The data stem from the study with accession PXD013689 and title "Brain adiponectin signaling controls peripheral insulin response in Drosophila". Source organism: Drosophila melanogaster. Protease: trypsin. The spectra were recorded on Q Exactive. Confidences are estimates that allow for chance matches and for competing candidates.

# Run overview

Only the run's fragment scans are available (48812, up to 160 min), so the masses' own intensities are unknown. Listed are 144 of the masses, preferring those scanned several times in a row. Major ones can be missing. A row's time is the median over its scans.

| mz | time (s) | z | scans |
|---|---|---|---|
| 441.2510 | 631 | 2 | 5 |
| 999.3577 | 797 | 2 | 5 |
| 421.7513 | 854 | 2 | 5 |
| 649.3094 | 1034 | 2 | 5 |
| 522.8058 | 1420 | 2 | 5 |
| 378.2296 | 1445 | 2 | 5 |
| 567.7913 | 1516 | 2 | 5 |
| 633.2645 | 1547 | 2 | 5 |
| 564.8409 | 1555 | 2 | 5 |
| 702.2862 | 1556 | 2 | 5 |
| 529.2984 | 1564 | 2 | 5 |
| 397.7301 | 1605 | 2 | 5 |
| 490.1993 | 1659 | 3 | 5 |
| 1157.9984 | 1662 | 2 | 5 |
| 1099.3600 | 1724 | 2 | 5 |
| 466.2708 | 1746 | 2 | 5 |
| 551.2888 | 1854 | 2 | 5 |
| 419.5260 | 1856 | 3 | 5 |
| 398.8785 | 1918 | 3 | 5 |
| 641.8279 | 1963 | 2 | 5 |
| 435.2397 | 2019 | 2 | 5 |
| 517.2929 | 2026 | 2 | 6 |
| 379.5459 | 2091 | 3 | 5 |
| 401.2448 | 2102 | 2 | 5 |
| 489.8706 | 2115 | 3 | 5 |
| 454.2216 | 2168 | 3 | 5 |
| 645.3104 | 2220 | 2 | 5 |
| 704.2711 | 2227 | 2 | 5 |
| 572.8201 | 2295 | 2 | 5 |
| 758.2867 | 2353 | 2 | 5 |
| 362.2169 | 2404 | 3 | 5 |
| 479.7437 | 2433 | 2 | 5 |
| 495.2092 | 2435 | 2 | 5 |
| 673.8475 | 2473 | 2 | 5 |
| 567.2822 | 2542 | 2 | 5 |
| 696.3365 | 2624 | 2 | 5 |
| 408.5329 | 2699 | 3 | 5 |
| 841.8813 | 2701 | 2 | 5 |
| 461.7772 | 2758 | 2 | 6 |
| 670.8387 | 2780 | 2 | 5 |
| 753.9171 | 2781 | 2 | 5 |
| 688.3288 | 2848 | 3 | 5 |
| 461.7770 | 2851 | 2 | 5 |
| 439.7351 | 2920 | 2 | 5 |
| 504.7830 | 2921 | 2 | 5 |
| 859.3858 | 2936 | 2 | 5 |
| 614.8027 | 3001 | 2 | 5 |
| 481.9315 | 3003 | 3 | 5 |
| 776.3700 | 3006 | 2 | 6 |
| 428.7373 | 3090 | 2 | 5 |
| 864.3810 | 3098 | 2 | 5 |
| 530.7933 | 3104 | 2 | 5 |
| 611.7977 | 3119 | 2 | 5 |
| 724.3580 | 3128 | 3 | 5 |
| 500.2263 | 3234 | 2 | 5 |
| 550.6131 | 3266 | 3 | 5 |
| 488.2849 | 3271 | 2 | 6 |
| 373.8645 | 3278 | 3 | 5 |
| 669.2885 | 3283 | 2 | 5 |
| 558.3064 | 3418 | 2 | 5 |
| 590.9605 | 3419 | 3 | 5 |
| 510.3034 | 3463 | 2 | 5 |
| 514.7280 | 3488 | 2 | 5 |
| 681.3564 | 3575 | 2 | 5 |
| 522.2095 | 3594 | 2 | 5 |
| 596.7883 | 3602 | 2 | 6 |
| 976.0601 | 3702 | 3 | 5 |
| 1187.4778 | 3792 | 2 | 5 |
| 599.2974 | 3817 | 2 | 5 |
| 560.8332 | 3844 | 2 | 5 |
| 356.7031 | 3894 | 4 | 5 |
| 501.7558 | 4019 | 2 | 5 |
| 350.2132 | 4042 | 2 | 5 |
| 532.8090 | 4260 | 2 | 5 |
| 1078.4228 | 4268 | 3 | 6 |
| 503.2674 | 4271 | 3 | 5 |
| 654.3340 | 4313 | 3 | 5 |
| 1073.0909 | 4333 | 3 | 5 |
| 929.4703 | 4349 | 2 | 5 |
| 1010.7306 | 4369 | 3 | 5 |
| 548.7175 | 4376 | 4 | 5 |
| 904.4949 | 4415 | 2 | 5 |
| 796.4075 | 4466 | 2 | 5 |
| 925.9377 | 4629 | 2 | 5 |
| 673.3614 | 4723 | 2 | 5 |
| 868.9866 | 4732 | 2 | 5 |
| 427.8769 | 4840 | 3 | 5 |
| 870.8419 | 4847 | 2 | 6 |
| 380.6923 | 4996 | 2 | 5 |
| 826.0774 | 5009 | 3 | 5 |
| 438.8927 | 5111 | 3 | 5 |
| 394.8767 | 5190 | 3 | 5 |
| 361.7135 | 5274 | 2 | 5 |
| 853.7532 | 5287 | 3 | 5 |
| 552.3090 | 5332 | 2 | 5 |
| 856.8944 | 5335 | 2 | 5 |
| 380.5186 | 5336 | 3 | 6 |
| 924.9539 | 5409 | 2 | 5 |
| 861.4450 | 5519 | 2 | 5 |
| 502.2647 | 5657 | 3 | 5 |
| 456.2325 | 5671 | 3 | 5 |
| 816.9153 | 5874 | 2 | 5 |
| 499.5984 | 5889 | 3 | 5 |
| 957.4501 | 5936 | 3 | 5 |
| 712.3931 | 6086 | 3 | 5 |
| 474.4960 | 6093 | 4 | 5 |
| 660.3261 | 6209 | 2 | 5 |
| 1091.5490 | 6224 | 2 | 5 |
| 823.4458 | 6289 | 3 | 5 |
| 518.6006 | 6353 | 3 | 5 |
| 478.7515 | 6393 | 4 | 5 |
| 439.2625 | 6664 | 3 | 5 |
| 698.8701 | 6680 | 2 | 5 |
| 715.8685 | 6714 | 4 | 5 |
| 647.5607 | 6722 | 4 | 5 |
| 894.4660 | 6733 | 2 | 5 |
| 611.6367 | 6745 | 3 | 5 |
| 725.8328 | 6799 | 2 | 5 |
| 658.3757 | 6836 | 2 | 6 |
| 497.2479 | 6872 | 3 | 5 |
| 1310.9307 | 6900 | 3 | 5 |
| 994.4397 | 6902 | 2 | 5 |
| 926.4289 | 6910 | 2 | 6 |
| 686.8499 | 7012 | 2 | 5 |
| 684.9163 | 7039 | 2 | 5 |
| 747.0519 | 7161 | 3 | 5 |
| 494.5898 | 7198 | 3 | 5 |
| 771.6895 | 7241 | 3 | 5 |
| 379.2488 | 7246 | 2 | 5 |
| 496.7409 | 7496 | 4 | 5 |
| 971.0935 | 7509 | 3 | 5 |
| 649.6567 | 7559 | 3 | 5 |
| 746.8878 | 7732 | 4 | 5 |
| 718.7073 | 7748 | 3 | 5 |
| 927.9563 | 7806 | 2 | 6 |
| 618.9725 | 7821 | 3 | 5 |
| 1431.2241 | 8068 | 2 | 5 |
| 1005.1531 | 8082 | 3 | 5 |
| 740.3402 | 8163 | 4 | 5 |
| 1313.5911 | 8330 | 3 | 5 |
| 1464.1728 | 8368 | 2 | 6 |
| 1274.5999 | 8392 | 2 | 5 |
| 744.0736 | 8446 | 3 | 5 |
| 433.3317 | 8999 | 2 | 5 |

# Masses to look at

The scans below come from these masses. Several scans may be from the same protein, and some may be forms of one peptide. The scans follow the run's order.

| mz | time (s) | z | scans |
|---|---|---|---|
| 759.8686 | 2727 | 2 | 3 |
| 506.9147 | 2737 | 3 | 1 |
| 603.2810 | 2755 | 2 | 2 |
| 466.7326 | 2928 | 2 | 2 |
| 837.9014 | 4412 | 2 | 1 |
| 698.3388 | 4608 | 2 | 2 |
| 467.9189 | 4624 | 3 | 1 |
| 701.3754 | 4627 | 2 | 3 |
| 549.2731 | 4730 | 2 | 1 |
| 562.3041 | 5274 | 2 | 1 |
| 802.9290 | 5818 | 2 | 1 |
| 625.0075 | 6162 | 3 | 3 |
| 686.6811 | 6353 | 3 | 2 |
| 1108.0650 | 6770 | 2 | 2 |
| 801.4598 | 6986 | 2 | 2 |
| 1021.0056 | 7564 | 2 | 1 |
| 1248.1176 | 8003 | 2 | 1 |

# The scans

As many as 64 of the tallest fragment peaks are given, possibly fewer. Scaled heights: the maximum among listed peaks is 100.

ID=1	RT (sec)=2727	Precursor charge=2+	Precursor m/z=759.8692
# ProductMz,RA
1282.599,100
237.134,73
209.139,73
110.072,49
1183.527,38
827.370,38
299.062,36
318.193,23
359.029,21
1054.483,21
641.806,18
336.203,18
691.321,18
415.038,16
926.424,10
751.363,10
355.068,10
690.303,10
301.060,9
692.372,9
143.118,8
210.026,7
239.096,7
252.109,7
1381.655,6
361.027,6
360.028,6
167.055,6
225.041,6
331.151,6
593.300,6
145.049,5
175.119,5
Peak assignments: {"110.072": "Imm-H", "175.119": "y1", "209.139": "a2", "237.134": "b2", "318.193": "b3-H2O", "336.203": "b3", "593.300": "b5", "641.806": "y10²⁺", "690.303": "y5", "692.372": "b6", "751.363": "precursor-NH3²⁺", "827.370": "y6", "926.424": "y7", "1054.483": "y8", "1183.527": "y9", "1282.599": "y10", "1381.655": "y11"}
Peptide matches:
1. HVVEQVHEEQER, probability 99%
Source protein: Paramyosin, long form (Prm, P35415)

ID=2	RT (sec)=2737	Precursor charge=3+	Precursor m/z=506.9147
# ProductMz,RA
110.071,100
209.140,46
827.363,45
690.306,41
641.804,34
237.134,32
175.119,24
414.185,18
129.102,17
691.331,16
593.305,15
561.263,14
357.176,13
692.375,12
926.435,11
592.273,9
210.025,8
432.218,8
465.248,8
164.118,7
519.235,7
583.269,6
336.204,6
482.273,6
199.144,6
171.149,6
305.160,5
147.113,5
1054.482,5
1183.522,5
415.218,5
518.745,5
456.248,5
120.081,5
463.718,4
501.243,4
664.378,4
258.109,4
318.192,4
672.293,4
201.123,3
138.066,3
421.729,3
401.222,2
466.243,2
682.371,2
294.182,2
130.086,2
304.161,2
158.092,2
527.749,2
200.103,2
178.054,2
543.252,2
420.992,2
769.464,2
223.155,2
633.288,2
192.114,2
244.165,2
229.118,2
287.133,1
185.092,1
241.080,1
The same neutral mass as scan 1, at another charge and at about the same time. The peaks in common include scan 1's b6, y1, y5, y6, y7, y8, y9 and y10²⁺.
Peak assignments: {"110.071": "Imm-H", "158.092": "y1-NH3", "171.149": "int VV-CO", "175.119": "y1", "199.144": "int VV", "201.123": "int VE-CO", "209.140": "a2", "229.118": "int VE", "237.134": "b2", "258.109": "int EQ", "287.133": "y2-NH3", "304.161": "y2", "318.192": "b3-H2O", "336.204": "b3", "357.176": "int VEQ", "414.185": "y6²⁺", "415.218": "b7²⁺", "432.218": "y3", "456.248": "int VVEQ", "463.718": "y7²⁺", "465.248": "b4", "501.243": "precursor-NH3³⁺", "518.745": "y8-H2O²⁺", "519.235": "y8-NH3²⁺", "527.749": "y8²⁺", "543.252": "y4-H2O", "561.263": "y4", "583.269": "y9-H2O²⁺", "592.273": "y9²⁺", "593.305": "b5", "633.288": "y10-NH3²⁺", "641.804": "y10²⁺", "664.378": "a6", "672.293": "y5-H2O", "690.306": "y5", "691.331": "y11²⁺", "692.375": "b6", "827.363": "y6", "926.435": "y7", "1054.482": "y8", "1183.522": "y9"}
Peptide matches:
1. HVVEQVHEEQER, probability 99%
Source protein: Paramyosin, long form (Prm, P35415)

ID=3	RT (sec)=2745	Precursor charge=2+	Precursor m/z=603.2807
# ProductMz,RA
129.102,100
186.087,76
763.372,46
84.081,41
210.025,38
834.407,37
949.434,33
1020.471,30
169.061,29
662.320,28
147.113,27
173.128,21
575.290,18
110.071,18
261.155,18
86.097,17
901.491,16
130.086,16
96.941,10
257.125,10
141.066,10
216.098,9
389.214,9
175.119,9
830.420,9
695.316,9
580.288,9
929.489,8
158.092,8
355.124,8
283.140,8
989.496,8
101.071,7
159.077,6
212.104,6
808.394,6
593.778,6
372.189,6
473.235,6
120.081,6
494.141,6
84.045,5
Peak assignments: {"84.045": "Imm-Q-NH3", "84.081": "Imm-K-NH3", "101.071": "Imm-Q", "129.102": "y1-H2O", "130.086": "y1-NH3", "147.113": "y1", "158.092": "a2", "169.061": "b2-NH3", "186.087": "b2", "257.125": "b3", "261.155": "y2", "355.124": "b4-NH3", "372.189": "y3-NH3", "389.214": "y3", "575.290": "y4", "662.320": "y5", "763.372": "y6", "834.407": "y7", "949.434": "y8", "1020.471": "y9"}
Peptide matches:
1. ANADATSWQNK, probability 99%
Source protein: Paramyosin, long form (Prm, P35415)

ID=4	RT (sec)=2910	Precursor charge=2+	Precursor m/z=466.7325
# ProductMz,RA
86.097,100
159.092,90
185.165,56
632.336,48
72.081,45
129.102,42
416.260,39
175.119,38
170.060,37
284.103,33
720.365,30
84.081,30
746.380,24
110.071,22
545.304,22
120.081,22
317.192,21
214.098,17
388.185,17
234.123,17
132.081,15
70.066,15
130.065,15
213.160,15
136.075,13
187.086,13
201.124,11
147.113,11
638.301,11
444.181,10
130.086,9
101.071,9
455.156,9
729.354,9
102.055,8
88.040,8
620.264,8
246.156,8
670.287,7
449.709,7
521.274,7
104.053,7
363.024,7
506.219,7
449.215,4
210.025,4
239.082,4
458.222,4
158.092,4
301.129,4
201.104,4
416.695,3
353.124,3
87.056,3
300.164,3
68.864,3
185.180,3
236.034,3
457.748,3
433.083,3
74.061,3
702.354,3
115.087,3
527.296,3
Peak assignments: {"72.081": "Imm-V", "87.056": "Imm-N", "102.055": "Imm-E", "158.092": "y1-NH3", "159.092": "Imm-W", "175.119": "y1", "246.156": "y2", "284.103": "b2-NH3", "300.164": "y3-NH3", "301.129": "b2", "317.192": "y3", "416.260": "y4", "458.222": "precursor-NH3²⁺", "527.296": "y5-H2O", "545.304": "y5", "632.336": "y6", "670.287": "b6-NH3", "729.354": "y7-NH3", "746.380": "y7"}
Peptide matches:
1. WNSEVAAR, probability 99%
Source protein: Paramyosin, long form (Prm, P35415)

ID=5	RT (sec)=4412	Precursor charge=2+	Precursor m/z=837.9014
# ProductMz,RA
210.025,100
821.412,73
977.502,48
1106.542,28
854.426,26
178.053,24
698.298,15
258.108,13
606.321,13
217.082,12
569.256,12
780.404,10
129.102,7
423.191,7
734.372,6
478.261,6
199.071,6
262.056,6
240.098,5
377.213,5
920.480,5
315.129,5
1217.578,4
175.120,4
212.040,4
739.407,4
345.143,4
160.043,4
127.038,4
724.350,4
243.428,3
Peak assignments: {"175.120": "y1", "199.071": "int SE-H2O", "217.082": "int SE", "240.098": "int EQ-H2O", "258.108": "int EQ", "315.129": "int QEG", "377.213": "y3", "423.191": "b4-H2O", "478.261": "y4", "569.256": "b5", "606.321": "y5", "698.298": "b6", "734.372": "y6", "821.412": "y7", "920.480": "y8", "977.502": "y9", "1106.542": "y10", "1217.578": "y11-NH3"}
Peptide matches:
1. [-17.0265]-QLSEQEGVSQQTTTR, probability 99%
Source protein: Paramyosin, long form (Prm, P35415)

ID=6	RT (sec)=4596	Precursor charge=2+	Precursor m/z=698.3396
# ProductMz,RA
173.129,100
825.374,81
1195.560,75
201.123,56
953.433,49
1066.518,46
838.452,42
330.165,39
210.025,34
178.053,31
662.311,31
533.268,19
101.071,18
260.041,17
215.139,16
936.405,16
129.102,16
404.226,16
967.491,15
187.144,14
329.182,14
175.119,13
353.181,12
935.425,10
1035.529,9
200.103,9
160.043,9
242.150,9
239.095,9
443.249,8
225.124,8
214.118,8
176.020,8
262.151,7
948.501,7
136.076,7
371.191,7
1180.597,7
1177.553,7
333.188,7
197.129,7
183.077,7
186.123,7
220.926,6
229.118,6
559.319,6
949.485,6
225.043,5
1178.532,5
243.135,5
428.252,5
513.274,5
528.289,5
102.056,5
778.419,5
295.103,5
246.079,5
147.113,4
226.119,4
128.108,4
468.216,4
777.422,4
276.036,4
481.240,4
Peak assignments: {"101.071": "Imm-Q", "102.056": "Imm-E", "136.076": "Imm-Y", "173.129": "a2", "175.119": "y1", "201.123": "b2", "215.139": "int EL-CO", "225.124": "int EL-H2O", "229.118": "int VE", "242.150": "int LQ", "243.135": "int EL", "262.151": "y2", "330.165": "b3", "333.188": "y3", "353.181": "int ELQ-H2O", "371.191": "int ELQ", "404.226": "y4", "443.249": "b4", "468.216": "y8-H2O²⁺", "533.268": "y5", "662.311": "y6", "825.374": "y7", "935.425": "y8-H2O", "936.405": "y8-NH3", "953.433": "y8", "1066.518": "y9", "1177.553": "y10-H2O", "1178.532": "y10-NH3", "1195.560": "y10"}
Peptide matches:
1. TVELQYEEAASR, probability 99%
Source protein: Paramyosin, long form (Prm, P35415)

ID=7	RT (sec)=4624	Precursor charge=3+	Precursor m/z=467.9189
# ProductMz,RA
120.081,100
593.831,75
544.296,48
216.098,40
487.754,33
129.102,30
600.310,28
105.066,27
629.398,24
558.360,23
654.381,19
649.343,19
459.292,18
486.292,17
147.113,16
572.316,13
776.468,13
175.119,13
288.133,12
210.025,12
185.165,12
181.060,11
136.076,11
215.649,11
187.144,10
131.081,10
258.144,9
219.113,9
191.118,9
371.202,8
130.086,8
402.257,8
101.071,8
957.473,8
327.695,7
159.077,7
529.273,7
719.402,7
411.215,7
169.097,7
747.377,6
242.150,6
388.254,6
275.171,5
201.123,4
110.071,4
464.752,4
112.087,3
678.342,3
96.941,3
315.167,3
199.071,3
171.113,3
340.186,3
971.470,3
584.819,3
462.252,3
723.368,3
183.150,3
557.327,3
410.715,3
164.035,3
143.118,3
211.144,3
Peak assignments: {"101.071": "Imm-Q", "112.087": "Imm-R-NH3", "175.119": "y1", "199.071": "b2-NH3", "216.098": "b2", "315.167": "b3", "371.202": "y6-H2O²⁺", "402.257": "y3", "487.754": "y8²⁺", "544.296": "y9²⁺", "593.831": "y10²⁺", "649.343": "y11-NH3²⁺", "957.473": "y8-NH3"}
Peptide matches:
1. SQVISQLEDARR, probability 90%
Source protein: Paramyosin, long form (Prm, P35415)

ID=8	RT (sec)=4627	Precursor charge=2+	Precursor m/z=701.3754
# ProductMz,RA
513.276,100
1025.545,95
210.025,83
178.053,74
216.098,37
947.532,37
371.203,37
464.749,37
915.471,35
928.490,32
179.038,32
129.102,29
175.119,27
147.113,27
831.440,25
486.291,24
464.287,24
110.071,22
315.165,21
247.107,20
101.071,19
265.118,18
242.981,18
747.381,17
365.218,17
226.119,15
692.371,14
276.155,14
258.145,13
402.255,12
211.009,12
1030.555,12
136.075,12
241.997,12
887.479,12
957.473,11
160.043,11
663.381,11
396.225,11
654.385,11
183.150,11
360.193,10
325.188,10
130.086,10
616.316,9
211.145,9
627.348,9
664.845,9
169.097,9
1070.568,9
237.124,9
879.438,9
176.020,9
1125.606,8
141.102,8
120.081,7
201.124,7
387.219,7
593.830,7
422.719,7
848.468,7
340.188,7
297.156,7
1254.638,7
The same neutral mass as scan 7, at another charge and at about the same time. The peaks in common include scan 7's b2, b3, y1, y3 and y10²⁺.
Peak assignments: {"101.071": "Imm-Q", "175.119": "y1", "216.098": "b2", "297.156": "b3-H2O", "315.165": "b3", "371.203": "y6-H2O²⁺", "402.255": "y3", "593.830": "y10²⁺", "692.371": "precursor-H2O²⁺", "957.473": "y8-NH3", "1070.568": "y9-NH3"}
Peptide matches:
1. SQVISQLEDARR, probability 90%
Source protein: Paramyosin, long form (Prm, P35415)

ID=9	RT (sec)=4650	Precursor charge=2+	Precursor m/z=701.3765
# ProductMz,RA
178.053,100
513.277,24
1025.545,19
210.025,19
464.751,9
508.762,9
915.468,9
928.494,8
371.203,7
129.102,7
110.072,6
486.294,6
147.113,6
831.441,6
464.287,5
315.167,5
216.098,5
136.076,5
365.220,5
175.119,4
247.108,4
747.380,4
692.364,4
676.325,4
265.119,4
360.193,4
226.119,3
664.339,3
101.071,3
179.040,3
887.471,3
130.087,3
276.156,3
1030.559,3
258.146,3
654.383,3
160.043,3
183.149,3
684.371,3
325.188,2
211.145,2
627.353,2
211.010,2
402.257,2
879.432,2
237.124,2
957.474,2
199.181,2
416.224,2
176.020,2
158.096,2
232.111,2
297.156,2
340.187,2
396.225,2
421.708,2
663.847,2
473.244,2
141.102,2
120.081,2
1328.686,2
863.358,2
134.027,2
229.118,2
The same precursor as scan 8 and at about the same time. The peaks in common include that scan's b2, b3, y1 and y3.
Peak assignments: {"101.071": "Imm-Q", "175.119": "y1", "216.098": "b2", "297.156": "b3-H2O", "315.167": "b3", "371.203": "y6-H2O²⁺", "402.257": "y3", "887.471": "y7", "957.474": "y8-NH3"}
Peptide matches:
1. SQVISQLEDARR, probability 90%
Source protein: Paramyosin, long form (Prm, P35415)

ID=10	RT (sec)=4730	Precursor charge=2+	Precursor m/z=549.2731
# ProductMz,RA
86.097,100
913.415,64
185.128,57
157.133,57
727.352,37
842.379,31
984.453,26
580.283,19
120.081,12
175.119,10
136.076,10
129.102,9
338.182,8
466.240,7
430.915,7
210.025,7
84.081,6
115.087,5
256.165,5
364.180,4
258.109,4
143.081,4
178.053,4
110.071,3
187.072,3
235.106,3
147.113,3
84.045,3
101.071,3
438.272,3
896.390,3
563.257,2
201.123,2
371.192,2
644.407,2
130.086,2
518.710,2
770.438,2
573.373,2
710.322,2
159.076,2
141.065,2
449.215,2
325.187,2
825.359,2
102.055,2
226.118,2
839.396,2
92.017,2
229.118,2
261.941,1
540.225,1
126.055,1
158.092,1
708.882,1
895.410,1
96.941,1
Peak assignments: {"84.045": "Imm-Q-NH3", "86.097": "Imm-L/I", "101.071": "Imm-Q", "115.087": "int AA-CO", "120.081": "Imm-F", "136.076": "Imm-Y", "143.081": "int AA", "157.133": "a2", "158.092": "y1-NH3", "159.076": "int AD-CO", "175.119": "y1", "185.128": "b2", "187.072": "int AD", "256.165": "b3", "258.109": "int AAD", "338.182": "y2", "364.180": "y5²⁺", "371.192": "b4", "449.215": "y3-NH3", "466.240": "y3", "563.257": "y4-NH3", "580.283": "y4", "710.322": "y5-NH3", "727.352": "y5", "825.359": "y6-NH3", "842.379": "y6", "895.410": "y7-H2O", "896.390": "y7-NH3", "913.415": "y7", "984.453": "y8"}
Peptide matches:
1. LAADFNQYR, probability 99%
Source protein: Paramyosin, long form (Prm, P35415)

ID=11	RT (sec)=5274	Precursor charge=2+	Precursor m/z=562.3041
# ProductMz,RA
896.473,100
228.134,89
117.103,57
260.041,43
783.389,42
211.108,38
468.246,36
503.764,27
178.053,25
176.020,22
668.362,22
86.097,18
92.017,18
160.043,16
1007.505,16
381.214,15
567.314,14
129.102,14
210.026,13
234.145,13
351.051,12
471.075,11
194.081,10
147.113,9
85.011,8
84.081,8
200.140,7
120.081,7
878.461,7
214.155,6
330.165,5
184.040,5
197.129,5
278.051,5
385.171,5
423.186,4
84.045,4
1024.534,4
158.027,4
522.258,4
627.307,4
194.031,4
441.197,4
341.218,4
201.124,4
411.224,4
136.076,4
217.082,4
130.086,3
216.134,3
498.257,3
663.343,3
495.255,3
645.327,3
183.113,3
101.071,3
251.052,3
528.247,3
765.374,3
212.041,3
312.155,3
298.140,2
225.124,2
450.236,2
Peak assignments: {"84.045": "Imm-Q-NH3", "84.081": "Imm-K-NH3", "86.097": "Imm-L/I", "101.071": "Imm-Q", "120.081": "Imm-F", "129.102": "y1-H2O", "130.086": "y1-NH3", "147.113": "y1", "183.113": "int TV-H2O", "200.140": "a2", "201.124": "int TV", "211.108": "b2-NH3", "216.134": "y2-H2O", "217.082": "int DT", "228.134": "b2", "234.145": "y2", "312.155": "int LDT-H2O", "330.165": "int LDT", "341.218": "b3", "381.214": "y3", "450.236": "y4-H2O", "468.246": "y4", "503.764": "y9-H2O²⁺", "567.314": "y5", "668.362": "y6", "765.374": "y7-H2O", "783.389": "y7", "878.461": "y8-H2O", "896.473": "y8", "1007.505": "y9-NH3", "1024.534": "y9"}
Peptide matches:
1. VQLDTVSFSK, probability 99%
Source protein: Paramyosin, long form (Prm, P35415)

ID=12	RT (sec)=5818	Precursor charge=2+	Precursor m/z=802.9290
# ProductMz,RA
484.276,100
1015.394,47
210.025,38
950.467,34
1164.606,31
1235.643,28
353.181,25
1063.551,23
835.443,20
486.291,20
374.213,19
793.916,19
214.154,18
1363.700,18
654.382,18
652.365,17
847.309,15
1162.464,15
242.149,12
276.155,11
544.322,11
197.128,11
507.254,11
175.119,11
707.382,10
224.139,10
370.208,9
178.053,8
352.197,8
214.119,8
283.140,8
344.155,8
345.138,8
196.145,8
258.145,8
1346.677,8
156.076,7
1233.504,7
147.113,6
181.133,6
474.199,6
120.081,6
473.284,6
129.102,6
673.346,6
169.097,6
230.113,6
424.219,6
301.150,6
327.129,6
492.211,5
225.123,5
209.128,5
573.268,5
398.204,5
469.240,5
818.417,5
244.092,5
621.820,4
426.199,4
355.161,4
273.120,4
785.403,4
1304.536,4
Peak assignments: {"175.119": "y1", "214.154": "a2", "224.139": "b2-H2O", "225.123": "b2-NH3", "242.149": "b2", "244.092": "int DQ", "283.140": "int QAT-H2O", "301.150": "int QAT", "352.197": "b3-H2O", "353.181": "b3-NH3", "370.208": "b3", "374.213": "y3", "424.219": "b4-NH3", "473.284": "y4", "544.322": "y5", "673.346": "y12-H2O²⁺", "707.382": "y6", "793.916": "precursor-H2O²⁺", "818.417": "y7-NH3", "835.443": "y7", "950.467": "y8", "1063.551": "y9", "1164.606": "y10", "1235.643": "y11", "1346.677": "y12-NH3", "1363.700": "y12"}
Peptide matches:
1. QLQATLDQYAVAQR, probability 90%
Source protein: Paramyosin, long form (Prm, P35415)

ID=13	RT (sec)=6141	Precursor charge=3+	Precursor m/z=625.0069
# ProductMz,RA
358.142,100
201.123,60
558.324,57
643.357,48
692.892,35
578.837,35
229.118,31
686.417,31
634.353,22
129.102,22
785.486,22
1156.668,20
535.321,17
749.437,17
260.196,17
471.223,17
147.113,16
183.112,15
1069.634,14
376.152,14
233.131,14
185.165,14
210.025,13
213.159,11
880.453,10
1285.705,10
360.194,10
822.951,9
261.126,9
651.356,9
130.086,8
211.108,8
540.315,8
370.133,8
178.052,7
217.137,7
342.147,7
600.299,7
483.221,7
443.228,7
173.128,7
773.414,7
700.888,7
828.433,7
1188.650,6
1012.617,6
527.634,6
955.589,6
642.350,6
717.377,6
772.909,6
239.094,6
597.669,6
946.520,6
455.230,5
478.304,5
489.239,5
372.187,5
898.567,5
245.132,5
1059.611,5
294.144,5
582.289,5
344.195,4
Peak assignments: {"129.102": "y1-H2O", "130.086": "y1-NH3", "147.113": "y1", "173.128": "a2", "183.112": "b2-H2O", "201.123": "b2", "260.196": "y2", "717.377": "y6", "772.909": "y13²⁺", "773.414": "y13²⁺+i", "880.453": "y15²⁺", "946.520": "y8", "1059.611": "y9", "1188.650": "y10"}
Peptide matches:
1. LSQENIELTKDVQDLK, probability 90%
Source protein: Paramyosin, long form (Prm, P35415)

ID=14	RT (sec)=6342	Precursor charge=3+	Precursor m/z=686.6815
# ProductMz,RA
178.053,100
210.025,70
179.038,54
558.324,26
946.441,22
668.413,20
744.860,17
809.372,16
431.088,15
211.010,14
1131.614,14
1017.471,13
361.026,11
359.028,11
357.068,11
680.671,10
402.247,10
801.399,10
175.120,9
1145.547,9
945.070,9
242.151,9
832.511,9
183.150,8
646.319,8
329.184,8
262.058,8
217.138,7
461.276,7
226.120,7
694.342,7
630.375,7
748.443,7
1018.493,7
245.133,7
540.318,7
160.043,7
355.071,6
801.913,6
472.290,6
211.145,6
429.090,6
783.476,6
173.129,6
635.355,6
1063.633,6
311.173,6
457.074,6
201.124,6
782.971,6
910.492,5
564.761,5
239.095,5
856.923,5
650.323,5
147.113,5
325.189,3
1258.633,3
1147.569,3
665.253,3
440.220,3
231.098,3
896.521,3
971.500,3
Peak assignments: {"175.120": "y1", "311.173": "b3-H2O", "329.184": "b3", "402.247": "y3", "440.220": "b4-NH3", "564.761": "y9-NH3²⁺", "646.319": "y5", "680.671": "precursor-H2O³⁺", "694.342": "y11²⁺", "744.860": "y12²⁺", "801.399": "y13²⁺", "809.372": "y6", "856.923": "y14-NH3²⁺", "946.441": "y7", "1017.471": "y8", "1145.547": "y9", "1258.633": "y10"}
Peptide matches:
1. QSLQLTELQAHYEDVQR, probability 99%
Source protein: Paramyosin, long form (Prm, P35415)

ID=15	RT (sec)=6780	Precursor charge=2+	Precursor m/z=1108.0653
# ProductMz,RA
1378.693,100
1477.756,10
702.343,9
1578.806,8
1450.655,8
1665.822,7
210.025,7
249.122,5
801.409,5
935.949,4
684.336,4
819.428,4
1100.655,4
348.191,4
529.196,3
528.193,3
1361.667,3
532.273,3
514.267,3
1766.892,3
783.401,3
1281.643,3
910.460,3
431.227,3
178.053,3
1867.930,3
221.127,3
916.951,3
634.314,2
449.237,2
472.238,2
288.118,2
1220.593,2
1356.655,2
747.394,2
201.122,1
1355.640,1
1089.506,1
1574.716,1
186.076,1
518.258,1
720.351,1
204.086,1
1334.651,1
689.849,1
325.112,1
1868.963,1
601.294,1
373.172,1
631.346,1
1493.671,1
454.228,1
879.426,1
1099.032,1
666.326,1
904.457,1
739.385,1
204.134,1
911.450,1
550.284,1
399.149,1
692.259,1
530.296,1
Peak assignments: {"201.122": "int VT", "221.127": "a2", "249.122": "b2", "348.191": "b3", "431.227": "b4-H2O", "449.237": "b4", "472.238": "int IQET", "532.273": "b5-H2O", "550.284": "b5", "634.314": "y5", "689.849": "y12²⁺", "720.351": "b7-H2O", "739.385": "y13²⁺", "747.394": "y6", "819.428": "b8-H2O", "910.460": "y7", "1281.643": "y11", "1361.667": "y12-NH3", "1378.693": "y12", "1477.756": "y13", "1578.806": "y14", "1665.822": "y15", "1766.892": "y16", "1867.930": "y17"}
Peptide matches:
1. TFVTTSTVPGSQVYIQETTR, probability 99%
Source protein: Paramyosin, long form (Prm, P35415)

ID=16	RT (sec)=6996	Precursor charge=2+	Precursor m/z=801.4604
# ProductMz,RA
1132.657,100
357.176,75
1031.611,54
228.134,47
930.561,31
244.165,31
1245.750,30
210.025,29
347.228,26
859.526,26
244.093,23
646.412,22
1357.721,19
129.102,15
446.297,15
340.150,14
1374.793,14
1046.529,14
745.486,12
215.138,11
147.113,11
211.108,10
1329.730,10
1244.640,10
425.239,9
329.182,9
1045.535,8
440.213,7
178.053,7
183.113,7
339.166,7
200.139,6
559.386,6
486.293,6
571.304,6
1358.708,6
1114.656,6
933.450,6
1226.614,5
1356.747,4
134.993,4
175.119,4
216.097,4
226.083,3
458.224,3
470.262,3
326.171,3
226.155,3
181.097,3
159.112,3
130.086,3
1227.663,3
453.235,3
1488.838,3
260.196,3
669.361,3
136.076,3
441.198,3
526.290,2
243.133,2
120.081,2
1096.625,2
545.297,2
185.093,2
Peak assignments: {"129.102": "y1-H2O", "130.086": "y1-NH3", "147.113": "y1", "200.139": "a2", "211.108": "b2-NH3", "215.138": "int LT", "216.097": "int NE-CO", "226.083": "int NE-H2O", "228.134": "b2", "243.133": "int EL", "244.093": "int NE", "260.196": "y2", "329.182": "a3", "339.166": "b3-H2O", "340.150": "b3-NH3", "347.228": "y3", "357.176": "b3", "446.297": "y4", "453.235": "b4-NH3", "458.224": "int NELT", "470.262": "b4", "559.386": "y5", "571.304": "b5", "646.412": "y6", "745.486": "y7", "859.526": "y8", "930.561": "y9", "1031.611": "y10", "1114.656": "y11-H2O", "1132.657": "y11", "1245.750": "y12", "1374.793": "y13", "1488.838": "y14"}
Peptide matches:
1. INELTTANVSLVSIK, probability 99%
Source protein: Paramyosin, long form (Prm, P35415)

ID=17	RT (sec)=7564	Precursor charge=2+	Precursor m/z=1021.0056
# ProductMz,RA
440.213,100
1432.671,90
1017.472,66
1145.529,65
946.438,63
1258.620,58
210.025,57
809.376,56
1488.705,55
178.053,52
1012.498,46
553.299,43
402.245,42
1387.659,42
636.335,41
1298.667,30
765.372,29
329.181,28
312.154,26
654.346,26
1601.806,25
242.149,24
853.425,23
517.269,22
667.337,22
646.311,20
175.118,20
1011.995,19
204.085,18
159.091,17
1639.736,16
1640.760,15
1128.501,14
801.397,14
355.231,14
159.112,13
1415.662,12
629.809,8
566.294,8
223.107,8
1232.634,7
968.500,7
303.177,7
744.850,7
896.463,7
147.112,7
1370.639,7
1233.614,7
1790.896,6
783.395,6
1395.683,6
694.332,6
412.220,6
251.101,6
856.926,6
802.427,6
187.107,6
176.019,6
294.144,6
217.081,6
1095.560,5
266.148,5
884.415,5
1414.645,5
Against scan 14, this peptide measures about 17.03 Da lighter. Shared peaks include scan 14's y6, y7, y8, y9, y10, y11²⁺, y12²⁺ and y13²⁺. Moved by the same mass: scan 14's b3 to 312.154.
Peak assignments: {"175.118": "y1", "242.149": "int LQ", "294.144": "b3-H2O", "303.177": "y2", "312.154": "b3", "329.181": "int SLQ", "355.231": "int LQL", "402.245": "y3", "412.220": "a4", "440.213": "b4", "517.269": "y4", "553.299": "b5", "629.809": "y10²⁺", "636.335": "b6-H2O", "646.311": "y5", "654.346": "b6", "694.332": "y11²⁺", "744.850": "y12²⁺", "765.372": "b7-H2O", "783.395": "b7", "801.397": "y13²⁺", "809.376": "y6", "856.926": "y14-NH3²⁺", "896.463": "b8", "946.438": "y7", "1011.995": "precursor-H2O²⁺", "1012.498": "precursor-NH3²⁺", "1017.472": "y8", "1095.560": "b10", "1128.501": "y9-NH3", "1145.529": "y9", "1232.634": "b11", "1258.620": "y10", "1370.639": "y11-NH3", "1387.659": "y11", "1395.683": "b12", "1488.705": "y12", "1601.806": "y13", "1639.736": "b14"}
Peptide matches:
1. [-17.0265]-QSLQLTELQAHYEDVQR, probability 99%
Source protein: Paramyosin, long form (Prm, P35415)

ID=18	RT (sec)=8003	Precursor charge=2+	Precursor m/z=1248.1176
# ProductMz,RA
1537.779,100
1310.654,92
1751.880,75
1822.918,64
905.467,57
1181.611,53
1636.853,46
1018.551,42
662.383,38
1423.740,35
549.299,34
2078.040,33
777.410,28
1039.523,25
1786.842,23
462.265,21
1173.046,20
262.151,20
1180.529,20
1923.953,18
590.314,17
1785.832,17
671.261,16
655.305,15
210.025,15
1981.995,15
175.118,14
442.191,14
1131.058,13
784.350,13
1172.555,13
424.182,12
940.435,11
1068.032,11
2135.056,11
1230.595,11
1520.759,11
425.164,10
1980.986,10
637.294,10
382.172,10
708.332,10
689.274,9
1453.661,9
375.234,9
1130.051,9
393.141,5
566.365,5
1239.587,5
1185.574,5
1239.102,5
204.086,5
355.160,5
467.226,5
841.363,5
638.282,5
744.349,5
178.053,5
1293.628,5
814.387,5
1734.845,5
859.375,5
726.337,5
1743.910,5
Peak assignments: {"175.118": "y1", "262.151": "y2", "375.234": "y3", "442.191": "int PGTAD", "462.265": "y4", "549.299": "y5", "655.305": "b8-H2O", "662.383": "y6", "726.337": "b9-H2O", "744.349": "b9", "777.410": "y7", "841.363": "b10-H2O", "859.375": "b10", "905.467": "y8", "940.435": "b11-H2O", "1018.551": "y9", "1039.523": "y19²⁺", "1068.032": "y20²⁺", "1181.611": "y10", "1185.574": "b13", "1239.102": "precursor-H2O²⁺", "1293.628": "y11-NH3", "1310.654": "y11", "1423.740": "y12", "1520.759": "y13-NH3", "1537.779": "y13", "1636.853": "y14", "1734.845": "y15-NH3", "1751.880": "y15", "1822.918": "y16", "1923.953": "y17", "1980.986": "y18", "1981.995": "y18+i", "2078.040": "y19", "2135.056": "y20"}
Peptide matches:
1. ATSTGPGTADVNIEYIQDLSSLSR, probability 99%
Source protein: Paramyosin, long form (Prm, P35415)

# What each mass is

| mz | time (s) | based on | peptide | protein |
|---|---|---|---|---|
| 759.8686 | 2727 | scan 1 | HVVEQVHEEQER | Prm |
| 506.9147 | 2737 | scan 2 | HVVEQVHEEQER | Prm |
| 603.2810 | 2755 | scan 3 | ANADATSWQNK | Prm |
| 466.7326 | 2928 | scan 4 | WNSEVAAR | Prm |
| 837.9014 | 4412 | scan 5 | [-17.0265]-QLSEQEGVSQQTTTR | Prm |
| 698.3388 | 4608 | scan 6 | TVELQYEEAASR | Prm |
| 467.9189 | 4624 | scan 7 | SQVISQLEDARR | Prm |
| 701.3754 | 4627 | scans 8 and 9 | SQVISQLEDARR | Prm |
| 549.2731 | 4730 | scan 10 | LAADFNQYR | Prm |
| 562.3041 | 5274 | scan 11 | VQLDTVSFSK | Prm |
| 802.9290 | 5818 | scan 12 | QLQATLDQYAVAQR | Prm |
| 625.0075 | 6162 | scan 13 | LSQENIELTKDVQDLK | Prm |
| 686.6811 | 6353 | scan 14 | QSLQLTELQAHYEDVQR | Prm |
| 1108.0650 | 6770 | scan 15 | TFVTTSTVPGSQVYIQETTR | Prm |
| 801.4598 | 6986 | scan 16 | INELTTANVSLVSIK | Prm |
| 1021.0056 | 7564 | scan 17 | [-17.0265]-QSLQLTELQAHYEDVQR | Prm |
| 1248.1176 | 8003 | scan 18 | ATSTGPGTADVNIEYIQDLSSLSR | Prm |

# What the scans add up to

- Scans 1, 2, 3, 4, 5, 6, 7, 8, 9, 10, 11, 12, 13, 14, 15, 16, 17 and 18: 14 peptides of Paramyosin, long form (Prm, P35415). These scans cover residues 16-39, 209-246, 293-311, 490-498, 576-606, 631-657, 694-705, 811-825 and 856-875 of its 879 residues.